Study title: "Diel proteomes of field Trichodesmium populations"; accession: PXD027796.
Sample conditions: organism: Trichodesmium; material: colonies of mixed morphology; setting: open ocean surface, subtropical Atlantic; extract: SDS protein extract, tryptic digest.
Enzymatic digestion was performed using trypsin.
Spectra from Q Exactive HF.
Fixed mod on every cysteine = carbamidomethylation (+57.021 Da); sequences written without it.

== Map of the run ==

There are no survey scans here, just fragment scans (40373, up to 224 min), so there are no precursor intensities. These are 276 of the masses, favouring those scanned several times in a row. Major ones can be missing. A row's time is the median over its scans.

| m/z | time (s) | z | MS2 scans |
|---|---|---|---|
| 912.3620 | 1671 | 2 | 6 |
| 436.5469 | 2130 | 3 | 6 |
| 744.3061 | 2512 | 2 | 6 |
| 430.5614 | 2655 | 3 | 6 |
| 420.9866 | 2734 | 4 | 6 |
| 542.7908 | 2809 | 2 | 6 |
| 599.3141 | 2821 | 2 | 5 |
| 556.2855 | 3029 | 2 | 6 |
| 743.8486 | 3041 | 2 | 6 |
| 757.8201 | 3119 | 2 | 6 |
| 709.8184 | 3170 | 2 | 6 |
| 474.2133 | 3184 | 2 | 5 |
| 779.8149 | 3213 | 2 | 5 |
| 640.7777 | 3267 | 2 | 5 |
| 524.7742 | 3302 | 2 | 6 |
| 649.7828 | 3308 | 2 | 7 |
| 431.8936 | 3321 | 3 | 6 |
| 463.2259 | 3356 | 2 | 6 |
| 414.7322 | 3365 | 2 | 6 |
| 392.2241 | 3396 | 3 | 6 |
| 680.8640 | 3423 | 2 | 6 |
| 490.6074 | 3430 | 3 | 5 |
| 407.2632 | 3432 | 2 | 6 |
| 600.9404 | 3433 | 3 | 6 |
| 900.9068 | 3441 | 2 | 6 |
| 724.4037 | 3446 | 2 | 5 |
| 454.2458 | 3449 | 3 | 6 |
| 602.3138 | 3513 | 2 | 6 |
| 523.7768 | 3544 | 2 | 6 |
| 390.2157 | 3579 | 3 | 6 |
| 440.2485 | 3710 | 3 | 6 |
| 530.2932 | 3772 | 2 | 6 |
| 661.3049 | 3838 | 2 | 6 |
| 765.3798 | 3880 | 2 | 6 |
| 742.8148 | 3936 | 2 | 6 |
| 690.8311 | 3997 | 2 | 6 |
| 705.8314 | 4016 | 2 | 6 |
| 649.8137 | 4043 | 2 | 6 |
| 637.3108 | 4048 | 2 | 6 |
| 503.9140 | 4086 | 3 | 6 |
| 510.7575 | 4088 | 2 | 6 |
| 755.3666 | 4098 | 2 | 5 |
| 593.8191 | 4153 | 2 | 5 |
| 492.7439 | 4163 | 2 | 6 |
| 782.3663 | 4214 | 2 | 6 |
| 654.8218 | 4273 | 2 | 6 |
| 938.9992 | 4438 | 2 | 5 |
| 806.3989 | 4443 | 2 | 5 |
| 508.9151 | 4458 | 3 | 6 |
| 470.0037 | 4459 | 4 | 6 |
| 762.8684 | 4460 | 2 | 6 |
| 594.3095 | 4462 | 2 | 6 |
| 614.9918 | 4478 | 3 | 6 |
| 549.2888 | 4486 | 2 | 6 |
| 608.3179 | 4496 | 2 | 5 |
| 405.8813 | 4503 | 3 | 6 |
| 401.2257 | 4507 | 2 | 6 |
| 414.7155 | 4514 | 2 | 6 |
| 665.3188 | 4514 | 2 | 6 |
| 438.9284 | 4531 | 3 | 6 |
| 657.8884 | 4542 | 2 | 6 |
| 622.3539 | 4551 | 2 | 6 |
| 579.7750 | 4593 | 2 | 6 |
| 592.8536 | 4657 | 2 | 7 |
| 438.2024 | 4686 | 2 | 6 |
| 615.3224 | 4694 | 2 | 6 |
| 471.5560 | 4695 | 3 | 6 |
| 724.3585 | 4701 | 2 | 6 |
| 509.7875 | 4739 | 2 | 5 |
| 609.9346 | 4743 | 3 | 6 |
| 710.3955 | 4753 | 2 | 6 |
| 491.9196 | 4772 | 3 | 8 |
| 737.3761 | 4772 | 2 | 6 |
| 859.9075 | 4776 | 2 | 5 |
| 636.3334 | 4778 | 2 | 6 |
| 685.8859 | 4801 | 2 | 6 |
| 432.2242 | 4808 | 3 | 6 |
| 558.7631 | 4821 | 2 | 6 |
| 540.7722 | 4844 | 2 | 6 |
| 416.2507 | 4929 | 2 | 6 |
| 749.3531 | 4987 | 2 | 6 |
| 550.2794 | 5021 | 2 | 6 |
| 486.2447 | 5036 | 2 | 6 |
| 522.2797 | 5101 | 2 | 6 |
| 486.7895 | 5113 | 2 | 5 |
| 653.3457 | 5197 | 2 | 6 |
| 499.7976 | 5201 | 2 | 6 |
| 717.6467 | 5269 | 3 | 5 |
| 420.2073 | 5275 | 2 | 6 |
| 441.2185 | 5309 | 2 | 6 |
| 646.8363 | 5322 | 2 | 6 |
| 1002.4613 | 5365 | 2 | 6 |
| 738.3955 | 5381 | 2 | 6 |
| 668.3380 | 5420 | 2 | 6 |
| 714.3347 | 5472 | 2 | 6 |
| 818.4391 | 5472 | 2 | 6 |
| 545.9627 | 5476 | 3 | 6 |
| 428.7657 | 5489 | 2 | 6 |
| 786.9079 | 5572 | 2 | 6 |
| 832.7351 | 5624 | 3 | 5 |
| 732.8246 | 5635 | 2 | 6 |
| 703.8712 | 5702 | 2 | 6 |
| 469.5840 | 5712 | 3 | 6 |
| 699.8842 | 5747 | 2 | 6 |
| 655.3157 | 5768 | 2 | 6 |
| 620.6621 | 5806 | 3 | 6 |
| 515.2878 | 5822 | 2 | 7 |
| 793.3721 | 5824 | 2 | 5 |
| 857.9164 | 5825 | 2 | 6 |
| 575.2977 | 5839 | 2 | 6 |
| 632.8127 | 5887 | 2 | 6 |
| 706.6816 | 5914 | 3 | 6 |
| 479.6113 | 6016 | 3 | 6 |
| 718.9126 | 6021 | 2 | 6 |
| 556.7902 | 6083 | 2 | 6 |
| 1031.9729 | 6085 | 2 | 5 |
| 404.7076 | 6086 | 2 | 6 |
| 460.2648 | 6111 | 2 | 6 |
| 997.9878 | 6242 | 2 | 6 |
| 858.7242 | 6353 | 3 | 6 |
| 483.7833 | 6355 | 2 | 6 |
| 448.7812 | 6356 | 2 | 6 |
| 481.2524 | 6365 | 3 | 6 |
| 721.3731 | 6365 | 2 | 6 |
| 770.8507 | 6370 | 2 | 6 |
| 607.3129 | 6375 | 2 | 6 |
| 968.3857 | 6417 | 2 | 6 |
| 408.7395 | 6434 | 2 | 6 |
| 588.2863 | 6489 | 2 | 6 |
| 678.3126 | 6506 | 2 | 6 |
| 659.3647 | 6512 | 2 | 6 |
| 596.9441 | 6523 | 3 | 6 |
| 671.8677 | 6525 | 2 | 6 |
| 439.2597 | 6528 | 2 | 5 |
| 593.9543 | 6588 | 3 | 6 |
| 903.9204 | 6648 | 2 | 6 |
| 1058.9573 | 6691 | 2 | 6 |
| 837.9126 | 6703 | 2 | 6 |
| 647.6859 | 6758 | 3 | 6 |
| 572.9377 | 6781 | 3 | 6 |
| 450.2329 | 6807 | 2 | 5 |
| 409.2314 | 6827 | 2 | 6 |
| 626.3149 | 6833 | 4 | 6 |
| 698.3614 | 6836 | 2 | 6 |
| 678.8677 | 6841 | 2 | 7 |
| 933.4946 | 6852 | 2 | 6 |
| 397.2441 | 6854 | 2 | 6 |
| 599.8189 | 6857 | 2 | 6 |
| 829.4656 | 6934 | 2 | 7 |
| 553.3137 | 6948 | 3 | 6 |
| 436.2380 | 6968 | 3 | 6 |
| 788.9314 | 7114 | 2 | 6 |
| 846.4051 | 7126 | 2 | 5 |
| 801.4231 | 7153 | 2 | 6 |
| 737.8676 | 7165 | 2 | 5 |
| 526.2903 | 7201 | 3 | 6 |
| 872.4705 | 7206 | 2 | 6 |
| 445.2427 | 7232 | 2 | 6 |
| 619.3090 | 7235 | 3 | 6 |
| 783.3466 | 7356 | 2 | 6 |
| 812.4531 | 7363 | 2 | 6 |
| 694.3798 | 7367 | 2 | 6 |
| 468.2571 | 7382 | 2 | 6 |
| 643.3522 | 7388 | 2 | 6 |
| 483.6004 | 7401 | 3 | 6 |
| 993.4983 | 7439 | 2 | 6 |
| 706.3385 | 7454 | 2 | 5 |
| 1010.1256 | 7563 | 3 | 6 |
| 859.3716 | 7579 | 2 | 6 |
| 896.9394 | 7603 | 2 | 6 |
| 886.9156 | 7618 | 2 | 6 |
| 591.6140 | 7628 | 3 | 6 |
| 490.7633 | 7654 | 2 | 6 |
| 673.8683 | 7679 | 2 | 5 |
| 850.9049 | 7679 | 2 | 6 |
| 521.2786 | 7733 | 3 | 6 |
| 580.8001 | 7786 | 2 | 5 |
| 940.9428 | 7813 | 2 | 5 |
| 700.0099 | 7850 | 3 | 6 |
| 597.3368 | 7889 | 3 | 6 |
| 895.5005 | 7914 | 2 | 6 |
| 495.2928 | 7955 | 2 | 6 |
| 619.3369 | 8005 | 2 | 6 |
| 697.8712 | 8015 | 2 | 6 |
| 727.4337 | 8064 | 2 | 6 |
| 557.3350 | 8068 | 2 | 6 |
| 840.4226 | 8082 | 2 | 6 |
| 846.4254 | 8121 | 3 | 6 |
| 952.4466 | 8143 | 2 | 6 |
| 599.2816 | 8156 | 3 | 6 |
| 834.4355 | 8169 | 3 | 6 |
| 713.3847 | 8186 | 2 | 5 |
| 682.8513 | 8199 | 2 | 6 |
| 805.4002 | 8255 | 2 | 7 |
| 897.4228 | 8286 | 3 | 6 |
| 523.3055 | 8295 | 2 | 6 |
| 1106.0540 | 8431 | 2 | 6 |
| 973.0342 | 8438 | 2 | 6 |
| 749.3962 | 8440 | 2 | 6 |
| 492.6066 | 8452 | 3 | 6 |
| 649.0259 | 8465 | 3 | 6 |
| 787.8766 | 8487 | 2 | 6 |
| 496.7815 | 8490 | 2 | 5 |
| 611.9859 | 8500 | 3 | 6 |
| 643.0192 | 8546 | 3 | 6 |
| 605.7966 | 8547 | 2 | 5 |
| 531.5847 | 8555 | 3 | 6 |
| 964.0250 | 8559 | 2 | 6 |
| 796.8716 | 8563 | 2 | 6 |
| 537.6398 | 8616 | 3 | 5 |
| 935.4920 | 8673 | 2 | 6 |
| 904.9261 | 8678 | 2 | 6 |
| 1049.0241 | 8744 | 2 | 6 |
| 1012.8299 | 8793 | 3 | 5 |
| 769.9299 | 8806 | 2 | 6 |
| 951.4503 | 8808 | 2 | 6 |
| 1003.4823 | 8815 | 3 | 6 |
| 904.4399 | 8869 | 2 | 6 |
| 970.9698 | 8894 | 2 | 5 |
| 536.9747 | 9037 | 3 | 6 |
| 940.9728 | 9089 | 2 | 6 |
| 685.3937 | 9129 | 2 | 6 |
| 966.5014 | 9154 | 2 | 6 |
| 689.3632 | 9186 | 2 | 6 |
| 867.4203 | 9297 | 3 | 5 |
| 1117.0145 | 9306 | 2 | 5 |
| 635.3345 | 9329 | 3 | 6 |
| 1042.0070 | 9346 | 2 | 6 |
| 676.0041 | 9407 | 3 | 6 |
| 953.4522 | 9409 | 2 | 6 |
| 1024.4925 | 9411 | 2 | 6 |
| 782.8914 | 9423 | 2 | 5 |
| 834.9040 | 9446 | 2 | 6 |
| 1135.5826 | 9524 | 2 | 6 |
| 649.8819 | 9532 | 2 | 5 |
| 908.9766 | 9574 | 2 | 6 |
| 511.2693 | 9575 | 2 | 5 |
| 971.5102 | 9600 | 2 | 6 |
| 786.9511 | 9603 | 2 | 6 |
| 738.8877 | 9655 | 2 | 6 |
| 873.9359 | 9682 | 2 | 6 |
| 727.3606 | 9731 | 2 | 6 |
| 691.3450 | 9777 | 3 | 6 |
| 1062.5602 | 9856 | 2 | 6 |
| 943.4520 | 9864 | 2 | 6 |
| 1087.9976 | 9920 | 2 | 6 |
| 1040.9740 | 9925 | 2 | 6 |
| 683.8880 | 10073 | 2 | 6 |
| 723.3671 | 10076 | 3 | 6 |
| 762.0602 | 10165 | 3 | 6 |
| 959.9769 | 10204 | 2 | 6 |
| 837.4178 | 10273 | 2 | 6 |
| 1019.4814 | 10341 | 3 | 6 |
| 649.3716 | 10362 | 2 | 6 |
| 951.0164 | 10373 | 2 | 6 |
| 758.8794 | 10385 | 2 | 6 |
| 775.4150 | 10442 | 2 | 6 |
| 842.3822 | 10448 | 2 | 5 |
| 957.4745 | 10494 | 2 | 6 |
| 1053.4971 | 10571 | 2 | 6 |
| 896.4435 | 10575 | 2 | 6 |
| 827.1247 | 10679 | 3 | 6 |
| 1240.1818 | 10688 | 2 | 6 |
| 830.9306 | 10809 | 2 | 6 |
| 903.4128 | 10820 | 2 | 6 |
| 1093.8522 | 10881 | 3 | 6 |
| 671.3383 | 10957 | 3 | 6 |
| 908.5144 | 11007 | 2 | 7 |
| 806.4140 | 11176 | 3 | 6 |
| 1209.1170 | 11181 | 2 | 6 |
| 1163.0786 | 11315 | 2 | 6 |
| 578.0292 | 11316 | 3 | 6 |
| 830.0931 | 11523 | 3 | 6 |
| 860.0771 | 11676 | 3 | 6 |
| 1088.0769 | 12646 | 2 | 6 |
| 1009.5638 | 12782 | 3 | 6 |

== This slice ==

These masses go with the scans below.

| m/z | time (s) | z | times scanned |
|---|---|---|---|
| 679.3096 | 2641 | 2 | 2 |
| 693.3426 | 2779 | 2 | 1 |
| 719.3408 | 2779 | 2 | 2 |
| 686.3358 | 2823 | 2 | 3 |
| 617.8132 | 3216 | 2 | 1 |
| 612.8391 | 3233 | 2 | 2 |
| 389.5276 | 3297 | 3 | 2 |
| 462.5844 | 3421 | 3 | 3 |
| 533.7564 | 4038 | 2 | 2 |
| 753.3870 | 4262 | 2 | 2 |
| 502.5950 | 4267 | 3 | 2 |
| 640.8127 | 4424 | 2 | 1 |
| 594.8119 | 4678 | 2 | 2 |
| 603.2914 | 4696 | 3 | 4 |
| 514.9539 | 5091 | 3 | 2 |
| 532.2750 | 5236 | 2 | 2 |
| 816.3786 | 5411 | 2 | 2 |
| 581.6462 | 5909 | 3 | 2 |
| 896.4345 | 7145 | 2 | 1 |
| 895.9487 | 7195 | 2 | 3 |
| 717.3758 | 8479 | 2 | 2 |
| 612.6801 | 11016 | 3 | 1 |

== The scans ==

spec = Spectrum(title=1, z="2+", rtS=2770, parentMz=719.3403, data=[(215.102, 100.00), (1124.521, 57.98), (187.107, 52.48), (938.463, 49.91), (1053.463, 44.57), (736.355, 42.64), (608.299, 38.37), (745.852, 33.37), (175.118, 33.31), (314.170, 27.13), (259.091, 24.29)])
Identified fragments: 175.12 y1; 608.30 y6; 736.36 y7; 938.46 y9; 1124.52 y11; 215.10 b2; 314.17 b3; 187.11 a2
Putative peptide: DVVADTTQGSTSTR
Probability correct: 0.90

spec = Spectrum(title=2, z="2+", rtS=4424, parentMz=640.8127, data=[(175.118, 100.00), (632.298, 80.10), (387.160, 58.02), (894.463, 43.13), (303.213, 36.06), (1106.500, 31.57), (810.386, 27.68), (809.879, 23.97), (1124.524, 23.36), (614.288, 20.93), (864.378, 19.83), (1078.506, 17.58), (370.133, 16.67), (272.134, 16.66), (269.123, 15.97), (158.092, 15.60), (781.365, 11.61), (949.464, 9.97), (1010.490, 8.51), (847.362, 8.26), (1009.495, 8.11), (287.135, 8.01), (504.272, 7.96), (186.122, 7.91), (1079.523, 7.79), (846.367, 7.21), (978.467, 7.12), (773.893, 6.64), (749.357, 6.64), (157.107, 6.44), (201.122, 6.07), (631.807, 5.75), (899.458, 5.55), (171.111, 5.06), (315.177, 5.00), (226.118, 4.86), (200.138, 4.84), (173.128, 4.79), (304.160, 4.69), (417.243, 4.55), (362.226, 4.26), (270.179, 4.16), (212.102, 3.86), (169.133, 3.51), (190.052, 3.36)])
Identified fragments: 175.12 y1; 304.16 y2; 417.24 y3; 504.27 y4; 894.46 y7; 1009.50 y8; 1124.52 y9; 272.13 b2; 387.16 b3; 614.29 b5; 864.38 b7; 1106.50 b9; 157.11 y1-H2O; 158.09 y1-NH3; 287.14 y2-NH3; 370.13 b3-NH3; 846.37 b7-H2O; 847.36 b7-NH3; 1078.51 a9; 631.81 p-H2O(2+); 632.30 p-NH3(2+); 173.13 int SL-CO; 201.12 int SL
Putative peptide: RDDLNYSLER
Probability correct: 0.99

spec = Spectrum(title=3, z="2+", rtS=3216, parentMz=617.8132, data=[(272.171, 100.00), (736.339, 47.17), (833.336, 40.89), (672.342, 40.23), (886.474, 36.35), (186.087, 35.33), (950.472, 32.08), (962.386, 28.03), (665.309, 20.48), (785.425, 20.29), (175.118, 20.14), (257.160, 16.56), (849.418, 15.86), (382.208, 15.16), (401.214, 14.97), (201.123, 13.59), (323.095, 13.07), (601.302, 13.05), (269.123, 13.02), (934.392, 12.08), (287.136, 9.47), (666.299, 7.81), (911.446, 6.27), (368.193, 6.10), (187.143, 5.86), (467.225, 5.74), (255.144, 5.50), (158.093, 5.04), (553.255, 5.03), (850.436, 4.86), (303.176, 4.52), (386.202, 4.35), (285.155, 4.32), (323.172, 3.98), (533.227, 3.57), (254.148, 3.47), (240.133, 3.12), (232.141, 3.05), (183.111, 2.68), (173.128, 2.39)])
Identified fragments: 175.12 y1; 232.14 y2; 303.18 y3; 665.31 y6; 736.34 y7; 849.42 y8; 950.47 y9; 186.09 b3; 285.16 b4; 386.20 b5; 785.43 b9; 601.30 y6-CH4SO; 672.34 y7-CH4SO; 886.47 y9-CH4SO; 467.23 y9-NH3(2+); 368.19 b5-H2O; 158.09 a3; 257.16 a4; 269.12 int ATN-H2O; 287.14 int ATN
Putative peptide: GGAVTIATNM[Oxidation]AGR
Probability correct: 0.99

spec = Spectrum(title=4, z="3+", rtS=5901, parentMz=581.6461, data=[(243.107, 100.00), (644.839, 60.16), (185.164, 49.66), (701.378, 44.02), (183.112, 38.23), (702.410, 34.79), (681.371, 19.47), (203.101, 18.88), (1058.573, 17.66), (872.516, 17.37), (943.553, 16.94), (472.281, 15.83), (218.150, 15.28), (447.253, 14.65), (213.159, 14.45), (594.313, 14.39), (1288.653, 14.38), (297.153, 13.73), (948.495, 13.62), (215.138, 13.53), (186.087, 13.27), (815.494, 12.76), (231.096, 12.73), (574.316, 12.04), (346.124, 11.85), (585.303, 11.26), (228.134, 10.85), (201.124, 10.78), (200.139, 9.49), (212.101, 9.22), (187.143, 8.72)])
Identified fragments: 218.15 y2; 574.32 y5; 702.41 y6; 815.49 y7; 872.52 y8; 943.55 y9; 472.28 y9(2+); 1058.57 y10; 594.31 y11(2+); 644.84 y12(2+); 701.38 y13(2+); 243.11 b3; 585.30 b12(2+); 200.14 y2-H2O; 201.12 y2-NH3; 185.16 int VI-CO; 186.09 int GQ; 187.14 int IT-CO; 203.10 int TE-CO; 213.16 int VI; 215.14 int IT; 228.13 int QV; 231.10 int TE; 346.12 int TED
Putative peptide: GGQVITEDAGLKLENAK
Probability correct: 0.99

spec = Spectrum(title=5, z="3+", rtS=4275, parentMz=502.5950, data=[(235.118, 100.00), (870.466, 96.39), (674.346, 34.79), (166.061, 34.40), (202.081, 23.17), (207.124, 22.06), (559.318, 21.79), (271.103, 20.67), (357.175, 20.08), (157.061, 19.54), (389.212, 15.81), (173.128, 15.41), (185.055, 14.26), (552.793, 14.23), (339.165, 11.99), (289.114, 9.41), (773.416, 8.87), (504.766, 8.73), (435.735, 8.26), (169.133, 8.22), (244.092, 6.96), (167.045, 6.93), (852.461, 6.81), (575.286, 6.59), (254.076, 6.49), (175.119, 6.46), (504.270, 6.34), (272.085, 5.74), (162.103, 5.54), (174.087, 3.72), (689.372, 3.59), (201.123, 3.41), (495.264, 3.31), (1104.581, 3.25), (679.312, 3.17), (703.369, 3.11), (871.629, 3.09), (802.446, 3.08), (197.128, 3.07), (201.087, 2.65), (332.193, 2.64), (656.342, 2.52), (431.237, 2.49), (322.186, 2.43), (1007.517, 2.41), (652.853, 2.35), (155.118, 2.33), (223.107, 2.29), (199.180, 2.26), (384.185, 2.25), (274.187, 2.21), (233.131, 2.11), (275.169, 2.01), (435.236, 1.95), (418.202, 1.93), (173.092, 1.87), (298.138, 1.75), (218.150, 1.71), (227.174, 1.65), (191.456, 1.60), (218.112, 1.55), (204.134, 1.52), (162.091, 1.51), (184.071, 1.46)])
Identified fragments: 218.15 y2; 275.17 y3; 332.19 y4; 389.21 y5; 773.42 y9; 870.47 y10; 435.74 y10(2+); 1007.52 y11; 504.27 y11(2+); 1104.58 y12; 552.79 y12(2+); 652.85 y14(2+); 202.08 b2; 289.11 b3; 201.12 y2-NH3; 852.46 y10-H2O; 495.26 y11-H2O(2+); 184.07 b2-H2O; 185.06 b2-NH3; 271.10 b3-H2O; 272.09 b3-NH3; 384.19 b4-H2O; 174.09 a2; 435.24 int SIPH
Putative peptide: SNSIPHPIDGVGGGAK
Probability correct: 0.99

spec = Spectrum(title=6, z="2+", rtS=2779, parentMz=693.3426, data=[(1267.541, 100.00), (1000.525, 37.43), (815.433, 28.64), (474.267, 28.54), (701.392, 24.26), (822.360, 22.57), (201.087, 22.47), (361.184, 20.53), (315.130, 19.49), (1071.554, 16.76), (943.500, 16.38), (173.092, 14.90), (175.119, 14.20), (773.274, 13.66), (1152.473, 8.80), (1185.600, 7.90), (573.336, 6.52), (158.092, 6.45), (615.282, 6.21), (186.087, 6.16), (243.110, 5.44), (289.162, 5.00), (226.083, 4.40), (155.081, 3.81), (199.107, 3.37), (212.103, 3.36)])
Identified fragments: 175.12 y1; 361.18 y3; 474.27 y4; 573.34 y5; 701.39 y7; 815.43 y8; 943.50 y9; 1000.53 y10; 1071.55 y11; 1185.60 y12; 201.09 b2; 315.13 b3; 158.09 y1-NH3; 173.09 a2; 186.09 int NA; 243.11 int QN
Putative peptide: AENAGQNGAVIGER
Probability correct: 0.99

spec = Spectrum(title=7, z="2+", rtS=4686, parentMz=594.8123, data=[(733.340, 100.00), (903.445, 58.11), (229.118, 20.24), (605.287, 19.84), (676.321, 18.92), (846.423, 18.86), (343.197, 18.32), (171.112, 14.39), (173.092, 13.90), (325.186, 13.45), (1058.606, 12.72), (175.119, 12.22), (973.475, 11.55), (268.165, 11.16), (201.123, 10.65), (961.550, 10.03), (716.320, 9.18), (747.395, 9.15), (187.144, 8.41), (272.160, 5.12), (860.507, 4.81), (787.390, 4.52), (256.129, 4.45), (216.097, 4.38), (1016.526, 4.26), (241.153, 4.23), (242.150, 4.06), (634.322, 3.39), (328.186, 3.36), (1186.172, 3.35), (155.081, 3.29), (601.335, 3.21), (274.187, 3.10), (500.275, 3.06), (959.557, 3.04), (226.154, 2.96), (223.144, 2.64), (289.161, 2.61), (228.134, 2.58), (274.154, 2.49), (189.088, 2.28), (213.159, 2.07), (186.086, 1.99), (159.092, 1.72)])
Identified fragments: 175.12 y1; 289.16 y2; 605.29 y5; 676.32 y6; 733.34 y7; 846.42 y8; 903.45 y9; 1016.53 y10; 173.09 b2; 343.20 b4; 716.32 y7-NH3; 155.08 b2-H2O; 268.17 b3-H2O; 325.19 b4-H2O; 171.11 int LG; 186.09 int GQ; 228.13 int GIG; 242.15 int IGA; 272.16 int TLG
Putative peptide: ATLGIGAGQMNR
Probability correct: 0.99

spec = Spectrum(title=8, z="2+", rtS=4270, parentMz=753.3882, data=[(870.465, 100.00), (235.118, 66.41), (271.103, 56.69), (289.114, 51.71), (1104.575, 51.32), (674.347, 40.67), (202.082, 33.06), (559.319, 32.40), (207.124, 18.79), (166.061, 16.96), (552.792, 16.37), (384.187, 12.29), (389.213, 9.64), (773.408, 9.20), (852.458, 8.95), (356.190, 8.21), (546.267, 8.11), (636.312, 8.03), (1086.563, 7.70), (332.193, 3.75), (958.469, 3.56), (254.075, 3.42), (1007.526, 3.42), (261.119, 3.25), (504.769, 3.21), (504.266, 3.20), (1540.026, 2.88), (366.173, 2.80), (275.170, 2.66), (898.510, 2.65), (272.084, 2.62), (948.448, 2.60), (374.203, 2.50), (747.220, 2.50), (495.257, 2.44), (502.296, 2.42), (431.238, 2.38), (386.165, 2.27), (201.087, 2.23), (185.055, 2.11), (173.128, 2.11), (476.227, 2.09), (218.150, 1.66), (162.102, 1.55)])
The same neutral mass as scan 5, in a different charge state and at about the same time. Shared peaks include scan 5's y4, y5, y9, y10, y11, y11(2+), y12 and y12(2+).
Identified fragments: 218.15 y2; 275.17 y3; 332.19 y4; 389.21 y5; 773.41 y9; 870.47 y10; 1007.53 y11; 504.27 y11(2+); 1104.58 y12; 552.79 y12(2+); 202.08 b2; 289.11 b3; 636.31 b6; 852.46 y10-H2O; 495.26 y11-H2O(2+); 1086.56 y12-H2O; 185.06 b2-NH3; 271.10 b3-H2O; 272.08 b3-NH3; 384.19 b4-H2O; 261.12 a3; 207.12 int PH-CO; 235.12 int PH; 504.77 y11(2+) 13C
Putative peptide: SNSIPHPIDGVGGGAK
Probability correct: 0.99

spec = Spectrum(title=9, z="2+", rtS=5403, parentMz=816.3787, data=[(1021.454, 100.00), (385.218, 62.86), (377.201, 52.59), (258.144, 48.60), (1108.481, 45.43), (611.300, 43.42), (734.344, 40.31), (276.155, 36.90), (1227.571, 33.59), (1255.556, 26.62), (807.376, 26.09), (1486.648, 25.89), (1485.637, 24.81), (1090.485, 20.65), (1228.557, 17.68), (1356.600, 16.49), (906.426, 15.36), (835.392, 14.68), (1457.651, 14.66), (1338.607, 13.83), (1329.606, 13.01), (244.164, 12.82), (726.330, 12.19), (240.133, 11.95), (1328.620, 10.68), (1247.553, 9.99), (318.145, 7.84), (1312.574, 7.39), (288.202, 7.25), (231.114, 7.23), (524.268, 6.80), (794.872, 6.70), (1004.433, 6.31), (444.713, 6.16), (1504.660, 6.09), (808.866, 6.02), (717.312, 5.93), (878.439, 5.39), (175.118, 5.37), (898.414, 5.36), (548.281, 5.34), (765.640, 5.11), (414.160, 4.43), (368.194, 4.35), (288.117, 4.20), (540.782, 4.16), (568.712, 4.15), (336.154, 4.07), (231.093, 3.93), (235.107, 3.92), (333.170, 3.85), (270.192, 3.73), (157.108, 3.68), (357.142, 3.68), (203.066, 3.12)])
Identified fragments: 276.16 y2; 377.20 y3; 524.27 y4; 611.30 y5; 726.33 y6; 898.41 y8; 1247.55 y11; 270.19 b2; 385.22 b3; 548.28 b4; 734.34 b6; 835.39 b7; 906.43 b8; 1021.45 b9; 1108.48 b10; 1255.56 b11; 1356.60 b12; 1485.64 b13; 258.14 y2-H2O; 1457.65 y13-H2O; 368.19 b3-NH3; 717.31 b6-NH3; 444.71 b8-H2O(2+); 1004.43 b9-NH3; 1090.49 b10-H2O; 1338.61 b12-H2O; 878.44 a8; 807.38 p-H2O(2+); 203.07 int DS; 235.11 int SF; 288.12 int GET; 318.15 int SFT-H2O; 336.15 int SFT; 1486.65 b13 13C
Putative peptide: RLDYGETADSFTEK
Probability correct: 0.99

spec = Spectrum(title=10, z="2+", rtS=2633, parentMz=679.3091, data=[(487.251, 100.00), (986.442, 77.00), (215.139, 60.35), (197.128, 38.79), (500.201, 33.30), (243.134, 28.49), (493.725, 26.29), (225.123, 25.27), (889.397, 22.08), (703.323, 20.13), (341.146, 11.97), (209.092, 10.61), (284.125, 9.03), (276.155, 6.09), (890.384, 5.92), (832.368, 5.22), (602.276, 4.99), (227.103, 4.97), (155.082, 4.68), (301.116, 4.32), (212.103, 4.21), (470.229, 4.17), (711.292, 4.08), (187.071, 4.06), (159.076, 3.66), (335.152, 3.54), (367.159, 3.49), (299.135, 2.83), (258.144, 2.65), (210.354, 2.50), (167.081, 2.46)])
Identified fragments: 276.16 y2; 487.25 y4; 602.28 y5; 703.32 y6; 832.37 y7; 889.40 y8; 986.44 y9; 493.73 y9(2+); 243.13 b2; 258.14 y2-H2O; 470.23 y4-NH3; 225.12 b2-H2O; 215.14 a2; 155.08 int PG; 159.08 int GE-CO; 187.07 int GE; 209.09 int EP-H2O; 212.10 int PN; 227.10 int EP; 284.13 int EPG; 341.15 int PNE; 500.20 int PGETD
Putative peptide: ELEPGETDPNEK
Probability correct: 0.99

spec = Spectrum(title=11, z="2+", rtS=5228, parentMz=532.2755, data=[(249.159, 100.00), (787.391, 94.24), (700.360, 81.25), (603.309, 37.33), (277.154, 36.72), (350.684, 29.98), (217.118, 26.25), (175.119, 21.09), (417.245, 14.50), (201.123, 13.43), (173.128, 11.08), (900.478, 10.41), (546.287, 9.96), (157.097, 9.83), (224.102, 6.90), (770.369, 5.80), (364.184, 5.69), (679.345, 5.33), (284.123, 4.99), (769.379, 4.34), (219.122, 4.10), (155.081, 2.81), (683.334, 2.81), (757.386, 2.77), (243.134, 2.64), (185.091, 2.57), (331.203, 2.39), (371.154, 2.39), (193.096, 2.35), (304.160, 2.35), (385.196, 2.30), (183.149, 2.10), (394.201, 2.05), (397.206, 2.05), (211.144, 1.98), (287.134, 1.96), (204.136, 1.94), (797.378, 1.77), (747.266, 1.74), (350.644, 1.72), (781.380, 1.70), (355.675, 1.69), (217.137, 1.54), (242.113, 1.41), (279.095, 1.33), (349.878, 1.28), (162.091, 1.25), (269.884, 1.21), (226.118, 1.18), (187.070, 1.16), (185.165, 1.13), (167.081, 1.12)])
Identified fragments: 175.12 y1; 304.16 y2; 417.25 y3; 546.29 y4; 603.31 y5; 700.36 y6; 350.68 y6(2+); 787.39 y7; 394.20 y7(2+); 900.48 y8; 277.15 b2; 364.18 b3; 287.13 y2-NH3; 683.33 y6-NH3; 769.38 y7-H2O; 770.37 y7-NH3; 385.20 y7-H2O(2+); 249.16 a2; 155.08 int PG; 157.10 int SP-CO; 167.08 int SP-H2O; 173.13 int LS-CO; 185.09 int SP; 187.07 int GE; 201.12 int LS; 224.10 int SPG-H2O; 242.11 int SPG; 243.13 int EL; 284.12 int PGE; 371.15 int SPGE; 397.21 int PGEL
Putative peptide: YLSPGELER
Probability correct: 0.99

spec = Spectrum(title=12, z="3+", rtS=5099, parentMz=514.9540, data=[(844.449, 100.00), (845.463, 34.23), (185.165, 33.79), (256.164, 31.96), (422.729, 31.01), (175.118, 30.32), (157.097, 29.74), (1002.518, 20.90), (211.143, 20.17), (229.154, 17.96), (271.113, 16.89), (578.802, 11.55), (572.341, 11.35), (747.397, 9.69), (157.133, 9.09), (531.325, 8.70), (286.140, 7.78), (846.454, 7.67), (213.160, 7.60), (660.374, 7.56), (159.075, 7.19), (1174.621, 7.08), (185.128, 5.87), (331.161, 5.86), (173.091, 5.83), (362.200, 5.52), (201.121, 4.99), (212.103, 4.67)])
Identified fragments: 175.12 y1; 531.33 y4; 747.40 y6; 844.45 y7; 422.73 y7(2+); 1002.52 y9; 157.10 b2; 256.16 b3; 578.80 y11-H2O(2+); 157.13 int IA-CO; 159.08 int TG; 173.09 int AT; 185.13 int IA; 185.17 int VI-CO; 213.16 int VI; 286.14 int TPS; 331.16 int ATGT
Putative peptide: GVVIATGTPSELKDR
Probability correct: 0.99

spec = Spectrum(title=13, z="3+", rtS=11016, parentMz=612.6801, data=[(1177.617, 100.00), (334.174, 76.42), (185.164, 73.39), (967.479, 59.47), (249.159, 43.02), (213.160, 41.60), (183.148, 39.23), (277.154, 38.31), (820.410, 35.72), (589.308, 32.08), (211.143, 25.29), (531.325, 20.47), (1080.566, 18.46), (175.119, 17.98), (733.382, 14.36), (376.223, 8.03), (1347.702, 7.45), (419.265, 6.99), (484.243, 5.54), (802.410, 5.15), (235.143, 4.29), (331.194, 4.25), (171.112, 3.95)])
Identified fragments: 175.12 y1; 531.33 y4; 733.38 y6; 820.41 y7; 967.48 y8; 484.24 y8(2+); 1080.57 y9; 1177.62 y10; 589.31 y10(2+); 1347.70 y12; 213.16 b2; 376.22 b3; 802.41 y7-H2O; 185.16 a2; 171.11 int LG; 183.15 int LP-CO; 211.14 int LP; 249.16 int YL-CO; 277.15 int YL; 334.17 int YLG
Putative peptide: IVYLGLPLFSSDEVKR
Probability correct: 0.99

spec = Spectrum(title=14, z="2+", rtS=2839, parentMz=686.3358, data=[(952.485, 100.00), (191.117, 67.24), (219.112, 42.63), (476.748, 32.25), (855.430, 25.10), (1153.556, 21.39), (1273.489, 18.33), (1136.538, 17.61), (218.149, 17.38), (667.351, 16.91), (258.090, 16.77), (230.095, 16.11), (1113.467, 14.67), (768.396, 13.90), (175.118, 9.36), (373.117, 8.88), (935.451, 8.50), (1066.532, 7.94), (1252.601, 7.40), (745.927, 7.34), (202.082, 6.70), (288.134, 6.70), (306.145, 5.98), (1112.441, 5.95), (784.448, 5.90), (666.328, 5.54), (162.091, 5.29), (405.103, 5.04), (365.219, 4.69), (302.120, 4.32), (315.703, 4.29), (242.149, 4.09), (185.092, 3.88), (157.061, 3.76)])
Identified fragments: 175.12 y1; 667.35 y5; 768.40 y6; 855.43 y7; 952.49 y8; 476.75 y8(2+); 1066.53 y9; 1153.56 y10; 219.11 b2; 306.15 b3; 935.45 y8-NH3; 1136.54 y10-NH3; 288.13 b3-H2O; 191.12 a2; 185.09 int PS; 202.08 int SN
Putative peptide: AFSNPSTNSYKR
Probability correct: 0.99

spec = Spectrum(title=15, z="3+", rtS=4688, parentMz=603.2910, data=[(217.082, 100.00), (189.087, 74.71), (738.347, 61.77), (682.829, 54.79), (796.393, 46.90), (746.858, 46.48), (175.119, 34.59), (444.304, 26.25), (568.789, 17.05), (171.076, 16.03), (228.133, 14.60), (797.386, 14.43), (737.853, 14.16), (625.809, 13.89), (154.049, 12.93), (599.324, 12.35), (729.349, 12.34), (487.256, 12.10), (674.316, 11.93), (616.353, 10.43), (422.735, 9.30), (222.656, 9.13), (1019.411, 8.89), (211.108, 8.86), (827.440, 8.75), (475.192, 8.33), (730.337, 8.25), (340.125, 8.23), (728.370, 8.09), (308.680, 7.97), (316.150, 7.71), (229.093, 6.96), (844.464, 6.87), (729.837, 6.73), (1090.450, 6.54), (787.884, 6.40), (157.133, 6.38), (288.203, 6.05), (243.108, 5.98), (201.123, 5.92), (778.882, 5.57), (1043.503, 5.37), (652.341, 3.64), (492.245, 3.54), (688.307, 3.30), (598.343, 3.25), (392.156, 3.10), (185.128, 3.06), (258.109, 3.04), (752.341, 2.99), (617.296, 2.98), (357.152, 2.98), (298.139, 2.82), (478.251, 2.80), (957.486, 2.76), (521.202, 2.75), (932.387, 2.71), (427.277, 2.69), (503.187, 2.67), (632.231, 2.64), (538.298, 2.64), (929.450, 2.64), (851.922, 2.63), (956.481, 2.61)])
Identified fragments: 175.12 y1; 444.30 y3; 222.66 y3(2+); 616.35 y5; 308.68 y5(2+); 844.46 y7; 422.74 y7(2+); 487.26 y8(2+); 568.79 y9(2+); 625.81 y10(2+); 682.83 y11(2+); 746.86 y12(2+); 796.39 y13(2+); 217.08 b2; 316.15 b3; 427.28 y3-NH3; 598.34 y5-H2O; 599.32 y5-NH3; 728.37 y6-NH3; 827.44 y7-NH3; 956.48 y8-NH3; 478.25 y8-H2O(2+); 617.30 y10-NH3(2+); 674.32 y11-NH3(2+); 737.85 y12-H2O(2+); 738.35 y12-NH3(2+); 787.88 y13-NH3(2+); 298.14 b3-H2O; 189.09 a2; 228.13 int VQ; 229.09 int NN; 243.11 int QN; 357.15 int QNN; 392.16 int NNY; 521.20 int NNYE; 957.49 y8-NH3 13C
Putative peptide: SEVQNNYEVEGDLRR
Probability correct: 0.99

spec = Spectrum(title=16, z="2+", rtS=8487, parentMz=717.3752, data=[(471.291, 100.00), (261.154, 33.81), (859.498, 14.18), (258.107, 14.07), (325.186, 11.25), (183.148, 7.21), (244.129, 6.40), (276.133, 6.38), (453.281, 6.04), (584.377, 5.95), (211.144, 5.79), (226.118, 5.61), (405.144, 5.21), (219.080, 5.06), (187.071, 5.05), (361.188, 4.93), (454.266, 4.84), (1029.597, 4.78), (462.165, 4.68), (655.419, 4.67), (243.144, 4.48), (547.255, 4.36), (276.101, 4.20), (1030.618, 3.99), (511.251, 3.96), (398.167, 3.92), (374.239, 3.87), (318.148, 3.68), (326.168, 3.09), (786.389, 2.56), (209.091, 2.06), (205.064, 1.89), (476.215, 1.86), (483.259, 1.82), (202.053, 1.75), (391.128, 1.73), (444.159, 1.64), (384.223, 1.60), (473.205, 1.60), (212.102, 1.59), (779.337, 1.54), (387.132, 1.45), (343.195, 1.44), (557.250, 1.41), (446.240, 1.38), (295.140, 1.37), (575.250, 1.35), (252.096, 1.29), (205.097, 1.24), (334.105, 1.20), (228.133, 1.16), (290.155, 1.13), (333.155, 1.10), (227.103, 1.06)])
Identified fragments: 261.15 y2; 374.24 y3; 471.29 y4; 584.38 y5; 655.42 y6; 859.50 y8; 1029.60 y10; 187.07 b2; 258.11 b3; 405.14 b4; 462.17 b5; 575.25 b6; 779.34 b8; 243.14 y2-H2O; 244.13 y2-NH3; 453.28 y4-H2O; 454.27 y4-NH3; 387.13 b4-H2O; 398.17 b5-CH4SO; 444.16 b5-H2O; 511.25 b6-CH4SO; 547.26 a6; 183.15 int IP-CO; 205.06 int M[Oxidation]G; 205.10 int GF; 211.14 int IP; 219.08 int AM[Oxidation]; 228.13 int IN; 276.10 int AM[Oxidation]G; 276.13 int GFA; 318.15 int M[Oxidation]GI; 325.19 int PIN; 334.11 int DAM[Oxidation]; 391.13 int DAM[Oxidation]G
Putative peptide: ADAM[Oxidation]GIGFAIPINK
Probability correct: 0.99

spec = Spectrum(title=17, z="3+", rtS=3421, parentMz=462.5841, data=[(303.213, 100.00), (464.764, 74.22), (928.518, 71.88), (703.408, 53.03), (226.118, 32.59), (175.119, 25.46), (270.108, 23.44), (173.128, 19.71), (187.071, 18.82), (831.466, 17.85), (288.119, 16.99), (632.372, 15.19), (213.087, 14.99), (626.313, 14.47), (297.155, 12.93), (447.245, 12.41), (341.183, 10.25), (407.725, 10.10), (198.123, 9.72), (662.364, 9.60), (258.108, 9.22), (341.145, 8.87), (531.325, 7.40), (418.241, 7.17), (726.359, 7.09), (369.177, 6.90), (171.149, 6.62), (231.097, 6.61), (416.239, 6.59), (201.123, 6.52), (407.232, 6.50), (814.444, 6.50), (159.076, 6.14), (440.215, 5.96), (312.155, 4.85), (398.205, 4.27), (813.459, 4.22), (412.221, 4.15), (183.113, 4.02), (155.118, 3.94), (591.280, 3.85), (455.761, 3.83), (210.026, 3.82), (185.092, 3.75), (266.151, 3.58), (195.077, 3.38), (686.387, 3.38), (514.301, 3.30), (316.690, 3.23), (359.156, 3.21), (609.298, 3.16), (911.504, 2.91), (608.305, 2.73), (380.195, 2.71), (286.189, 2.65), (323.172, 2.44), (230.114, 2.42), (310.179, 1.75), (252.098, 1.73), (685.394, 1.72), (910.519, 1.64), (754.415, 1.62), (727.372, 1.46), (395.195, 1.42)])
Identified fragments: 175.12 y1; 303.21 y2; 418.24 y3; 531.33 y4; 632.37 y5; 316.69 y5(2+); 703.41 y6; 831.47 y7; 416.24 y7(2+); 928.52 y8; 464.76 y8(2+); 514.30 y9(2+); 258.11 b3; 359.16 b4; 286.19 y2-NH3; 685.39 y6-H2O; 686.39 y6-NH3; 813.46 y7-H2O; 814.44 y7-NH3; 407.23 y7-H2O(2+); 407.73 y7-NH3(2+); 455.76 y8-H2O(2+); 341.15 b4-H2O; 440.22 b5-H2O; 230.11 a3; 159.08 int GE-CO; 173.13 int TV-CO; 183.11 int TV-H2O; 187.07 int GE; 198.12 int PQ-CO; 201.12 int TV; 213.09 int ET-H2O; 226.12 int PQ; 231.10 int ET; 270.11 int GET-H2O; 288.12 int GET; 297.16 int PQA; 398.21 int PQAT; 626.31 int PQATLD
Putative peptide: AGETVPQATLDKR
Probability correct: 0.99

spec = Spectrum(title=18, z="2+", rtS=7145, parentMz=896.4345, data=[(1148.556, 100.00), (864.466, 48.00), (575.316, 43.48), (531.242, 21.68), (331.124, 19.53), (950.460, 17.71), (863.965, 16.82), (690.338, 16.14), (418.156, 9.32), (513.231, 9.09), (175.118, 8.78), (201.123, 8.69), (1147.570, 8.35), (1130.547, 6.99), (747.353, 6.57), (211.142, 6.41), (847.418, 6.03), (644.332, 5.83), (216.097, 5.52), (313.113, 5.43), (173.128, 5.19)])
Identified fragments: 175.12 y1; 575.32 y5; 690.34 y6; 950.46 y8; 1148.56 y10; 201.12 b2; 531.24 b5; 644.33 b6; 1130.55 y10-H2O; 513.23 b5-H2O; 173.13 a2; 211.14 int IP; 216.10 int SQ; 313.11 int SQD-H2O; 331.12 int SQD; 418.16 int SSQD
Putative peptide: LSSQDIPTPYN[Deamidated]GTLER
Probability correct: 0.90

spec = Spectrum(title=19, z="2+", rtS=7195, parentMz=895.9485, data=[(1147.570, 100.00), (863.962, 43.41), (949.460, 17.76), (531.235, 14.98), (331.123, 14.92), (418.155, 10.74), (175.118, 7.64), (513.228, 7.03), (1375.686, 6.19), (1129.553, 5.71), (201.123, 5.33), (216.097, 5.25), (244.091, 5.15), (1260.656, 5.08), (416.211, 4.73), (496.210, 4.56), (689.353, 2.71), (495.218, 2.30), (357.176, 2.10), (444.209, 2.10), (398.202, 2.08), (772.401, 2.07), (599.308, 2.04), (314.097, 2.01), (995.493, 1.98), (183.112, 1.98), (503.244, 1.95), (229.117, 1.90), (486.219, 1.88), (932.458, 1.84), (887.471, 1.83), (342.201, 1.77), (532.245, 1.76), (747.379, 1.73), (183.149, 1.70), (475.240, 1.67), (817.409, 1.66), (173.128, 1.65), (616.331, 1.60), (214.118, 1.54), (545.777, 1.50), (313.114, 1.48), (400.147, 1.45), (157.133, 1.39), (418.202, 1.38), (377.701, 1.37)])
Compared with scan 18, this peptide measures about 0.97 Da lighter. The peaks in common include scan 18's b2, b5 and y1. Moved by the same mass: that scan's y6 to 689.35, y10 to 1147.57.
Identified fragments: 175.12 y1; 689.35 y6; 949.46 y8; 475.24 y8(2+); 1147.57 y10; 1260.66 y11; 1375.69 y12; 201.12 b2; 416.21 b4; 531.24 b5; 932.46 y8-NH3; 1129.55 y10-H2O; 183.11 b2-H2O; 398.20 b4-H2O; 513.23 b5-H2O; 173.13 a2; 503.24 a5; 216.10 int SQ; 229.12 int DI; 244.09 int QD; 313.11 int SQD-H2O; 331.12 int SQD; 357.18 int QDI; 418.16 int SSQD; 444.21 int SQDI
Putative peptide: LSSQDIPTPYNGTLER
Probability correct: 0.90

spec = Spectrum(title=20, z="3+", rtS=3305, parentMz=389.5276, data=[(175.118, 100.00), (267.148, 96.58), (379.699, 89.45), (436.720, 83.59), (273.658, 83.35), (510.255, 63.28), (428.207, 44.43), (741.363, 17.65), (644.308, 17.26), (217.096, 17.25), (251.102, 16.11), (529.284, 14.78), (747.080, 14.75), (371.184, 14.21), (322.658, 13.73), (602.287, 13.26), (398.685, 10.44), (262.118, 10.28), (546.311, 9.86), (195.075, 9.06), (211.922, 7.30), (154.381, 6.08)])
Identified fragments: 175.12 y1; 546.31 y4; 273.66 y4(2+); 379.70 y6(2+); 436.72 y7(2+); 510.26 y8(2+); 529.28 y4-NH3; 644.31 y5-NH3; 322.66 y5-NH3(2+); 741.36 y6-NH3; 371.18 y6-NH3(2+); 428.21 y7-NH3(2+); 267.15 a2; 262.12 int FN
Putative peptide: FFNPDNSR[Methyl]R
Probability correct: 0.85

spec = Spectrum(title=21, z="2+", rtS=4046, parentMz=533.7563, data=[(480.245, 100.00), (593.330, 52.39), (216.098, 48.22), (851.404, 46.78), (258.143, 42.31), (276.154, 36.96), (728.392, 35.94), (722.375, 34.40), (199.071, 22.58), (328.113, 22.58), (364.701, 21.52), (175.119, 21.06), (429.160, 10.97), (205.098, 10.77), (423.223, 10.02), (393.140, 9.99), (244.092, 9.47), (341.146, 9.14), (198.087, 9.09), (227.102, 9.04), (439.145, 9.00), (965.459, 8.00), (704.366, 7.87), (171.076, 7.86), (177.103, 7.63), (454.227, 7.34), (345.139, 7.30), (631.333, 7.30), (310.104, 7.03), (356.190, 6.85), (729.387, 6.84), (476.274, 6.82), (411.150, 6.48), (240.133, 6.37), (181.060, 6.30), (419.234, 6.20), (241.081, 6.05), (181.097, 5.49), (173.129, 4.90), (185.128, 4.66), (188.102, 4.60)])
Identified fragments: 276.15 y2; 423.22 y3; 480.25 y4; 593.33 y5; 722.38 y6; 851.40 y7; 965.46 y8; 216.10 b2; 345.14 b3; 258.14 y2-H2O; 704.37 y6-H2O; 198.09 b2-H2O; 199.07 b2-NH3; 328.11 b3-NH3; 188.10 a2; 177.10 int GF-CO; 205.10 int GF; 244.09 int NE
Putative peptide: TNEEIGFEK
Probability correct: 0.99

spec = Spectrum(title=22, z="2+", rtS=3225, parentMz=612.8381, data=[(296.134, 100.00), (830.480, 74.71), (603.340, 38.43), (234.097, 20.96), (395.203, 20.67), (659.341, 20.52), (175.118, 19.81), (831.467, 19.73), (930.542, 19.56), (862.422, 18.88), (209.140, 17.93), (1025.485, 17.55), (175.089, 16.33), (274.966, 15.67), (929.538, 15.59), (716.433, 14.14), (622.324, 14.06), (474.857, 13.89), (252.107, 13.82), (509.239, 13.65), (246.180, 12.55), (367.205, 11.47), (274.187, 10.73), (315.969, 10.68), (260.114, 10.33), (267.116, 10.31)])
Identified fragments: 246.18 y2; 603.34 y7; 716.43 y8; 830.48 y9; 929.54 y10; 296.13 b3; 395.20 b4; 509.24 b5; 622.32 b6; 862.42 b10-H2O; 367.21 a4
Putative peptide: GTHVNISGGGVVK
Probability correct: 0.90

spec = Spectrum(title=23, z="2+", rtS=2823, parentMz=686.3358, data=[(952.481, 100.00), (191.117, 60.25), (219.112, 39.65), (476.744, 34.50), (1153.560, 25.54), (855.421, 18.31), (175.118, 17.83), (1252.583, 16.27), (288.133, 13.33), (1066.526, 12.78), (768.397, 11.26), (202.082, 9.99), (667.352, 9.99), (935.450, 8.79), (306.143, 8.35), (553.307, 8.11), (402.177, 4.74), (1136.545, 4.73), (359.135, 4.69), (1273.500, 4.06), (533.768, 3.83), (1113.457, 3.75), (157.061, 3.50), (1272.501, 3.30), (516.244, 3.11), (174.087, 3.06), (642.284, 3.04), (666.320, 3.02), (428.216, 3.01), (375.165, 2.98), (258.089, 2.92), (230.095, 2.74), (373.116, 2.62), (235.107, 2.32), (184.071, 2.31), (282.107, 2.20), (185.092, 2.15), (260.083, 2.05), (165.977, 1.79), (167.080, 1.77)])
Same precursor as scan 14 and at about the same time. The peaks in common include scan 14's y1, y5, y6, y7, y8, y8(2+), y9 and y10.
Identified fragments: 175.12 y1; 553.31 y4; 667.35 y5; 768.40 y6; 855.42 y7; 428.22 y7(2+); 952.48 y8; 476.74 y8(2+); 1066.53 y9; 533.77 y9(2+); 1153.56 y10; 219.11 b2; 306.14 b3; 935.45 y8-NH3; 1136.55 y10-NH3; 288.13 b3-H2O; 402.18 b4-H2O; 191.12 a2; 167.08 int PS-H2O; 174.09 int SN-CO; 184.07 int SN-H2O; 185.09 int PS; 202.08 int SN; 235.11 int FS
Putative peptide: AFSNPSTNSYKR
Probability correct: 0.99

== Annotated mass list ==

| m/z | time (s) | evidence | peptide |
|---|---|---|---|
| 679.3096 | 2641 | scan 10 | ELEPGETDPNEK |
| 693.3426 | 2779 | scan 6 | AENAGQNGAVIGER |
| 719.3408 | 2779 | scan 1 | DVVADTTQGSTSTR |
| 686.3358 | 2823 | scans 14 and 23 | AFSNPSTNSYKR |
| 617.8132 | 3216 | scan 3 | GGAVTIATNM[Oxidation]AGR |
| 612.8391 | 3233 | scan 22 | GTHVNISGGGVVK |
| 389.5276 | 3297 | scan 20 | FFNPDNSR[Methyl]R |
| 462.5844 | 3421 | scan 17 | AGETVPQATLDKR |
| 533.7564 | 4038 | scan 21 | TNEEIGFEK |
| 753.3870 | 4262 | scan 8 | SNSIPHPIDGVGGGAK |
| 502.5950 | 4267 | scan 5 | SNSIPHPIDGVGGGAK |
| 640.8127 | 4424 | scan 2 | RDDLNYSLER |
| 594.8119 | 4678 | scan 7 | ATLGIGAGQMNR |
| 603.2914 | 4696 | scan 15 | SEVQNNYEVEGDLRR |
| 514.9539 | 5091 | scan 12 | GVVIATGTPSELKDR |
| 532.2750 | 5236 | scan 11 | YLSPGELER |
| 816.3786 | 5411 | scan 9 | RLDYGETADSFTEK |
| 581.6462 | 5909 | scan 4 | GGQVITEDAGLKLENAK |
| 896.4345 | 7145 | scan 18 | LSSQDIPTPYN[Deamidated]GTLER |
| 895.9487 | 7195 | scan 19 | LSSQDIPTPYNGTLER |
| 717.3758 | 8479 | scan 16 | ADAM[Oxidation]GIGFAIPINK |
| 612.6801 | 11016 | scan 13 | IVYLGLPLFSSDEVKR |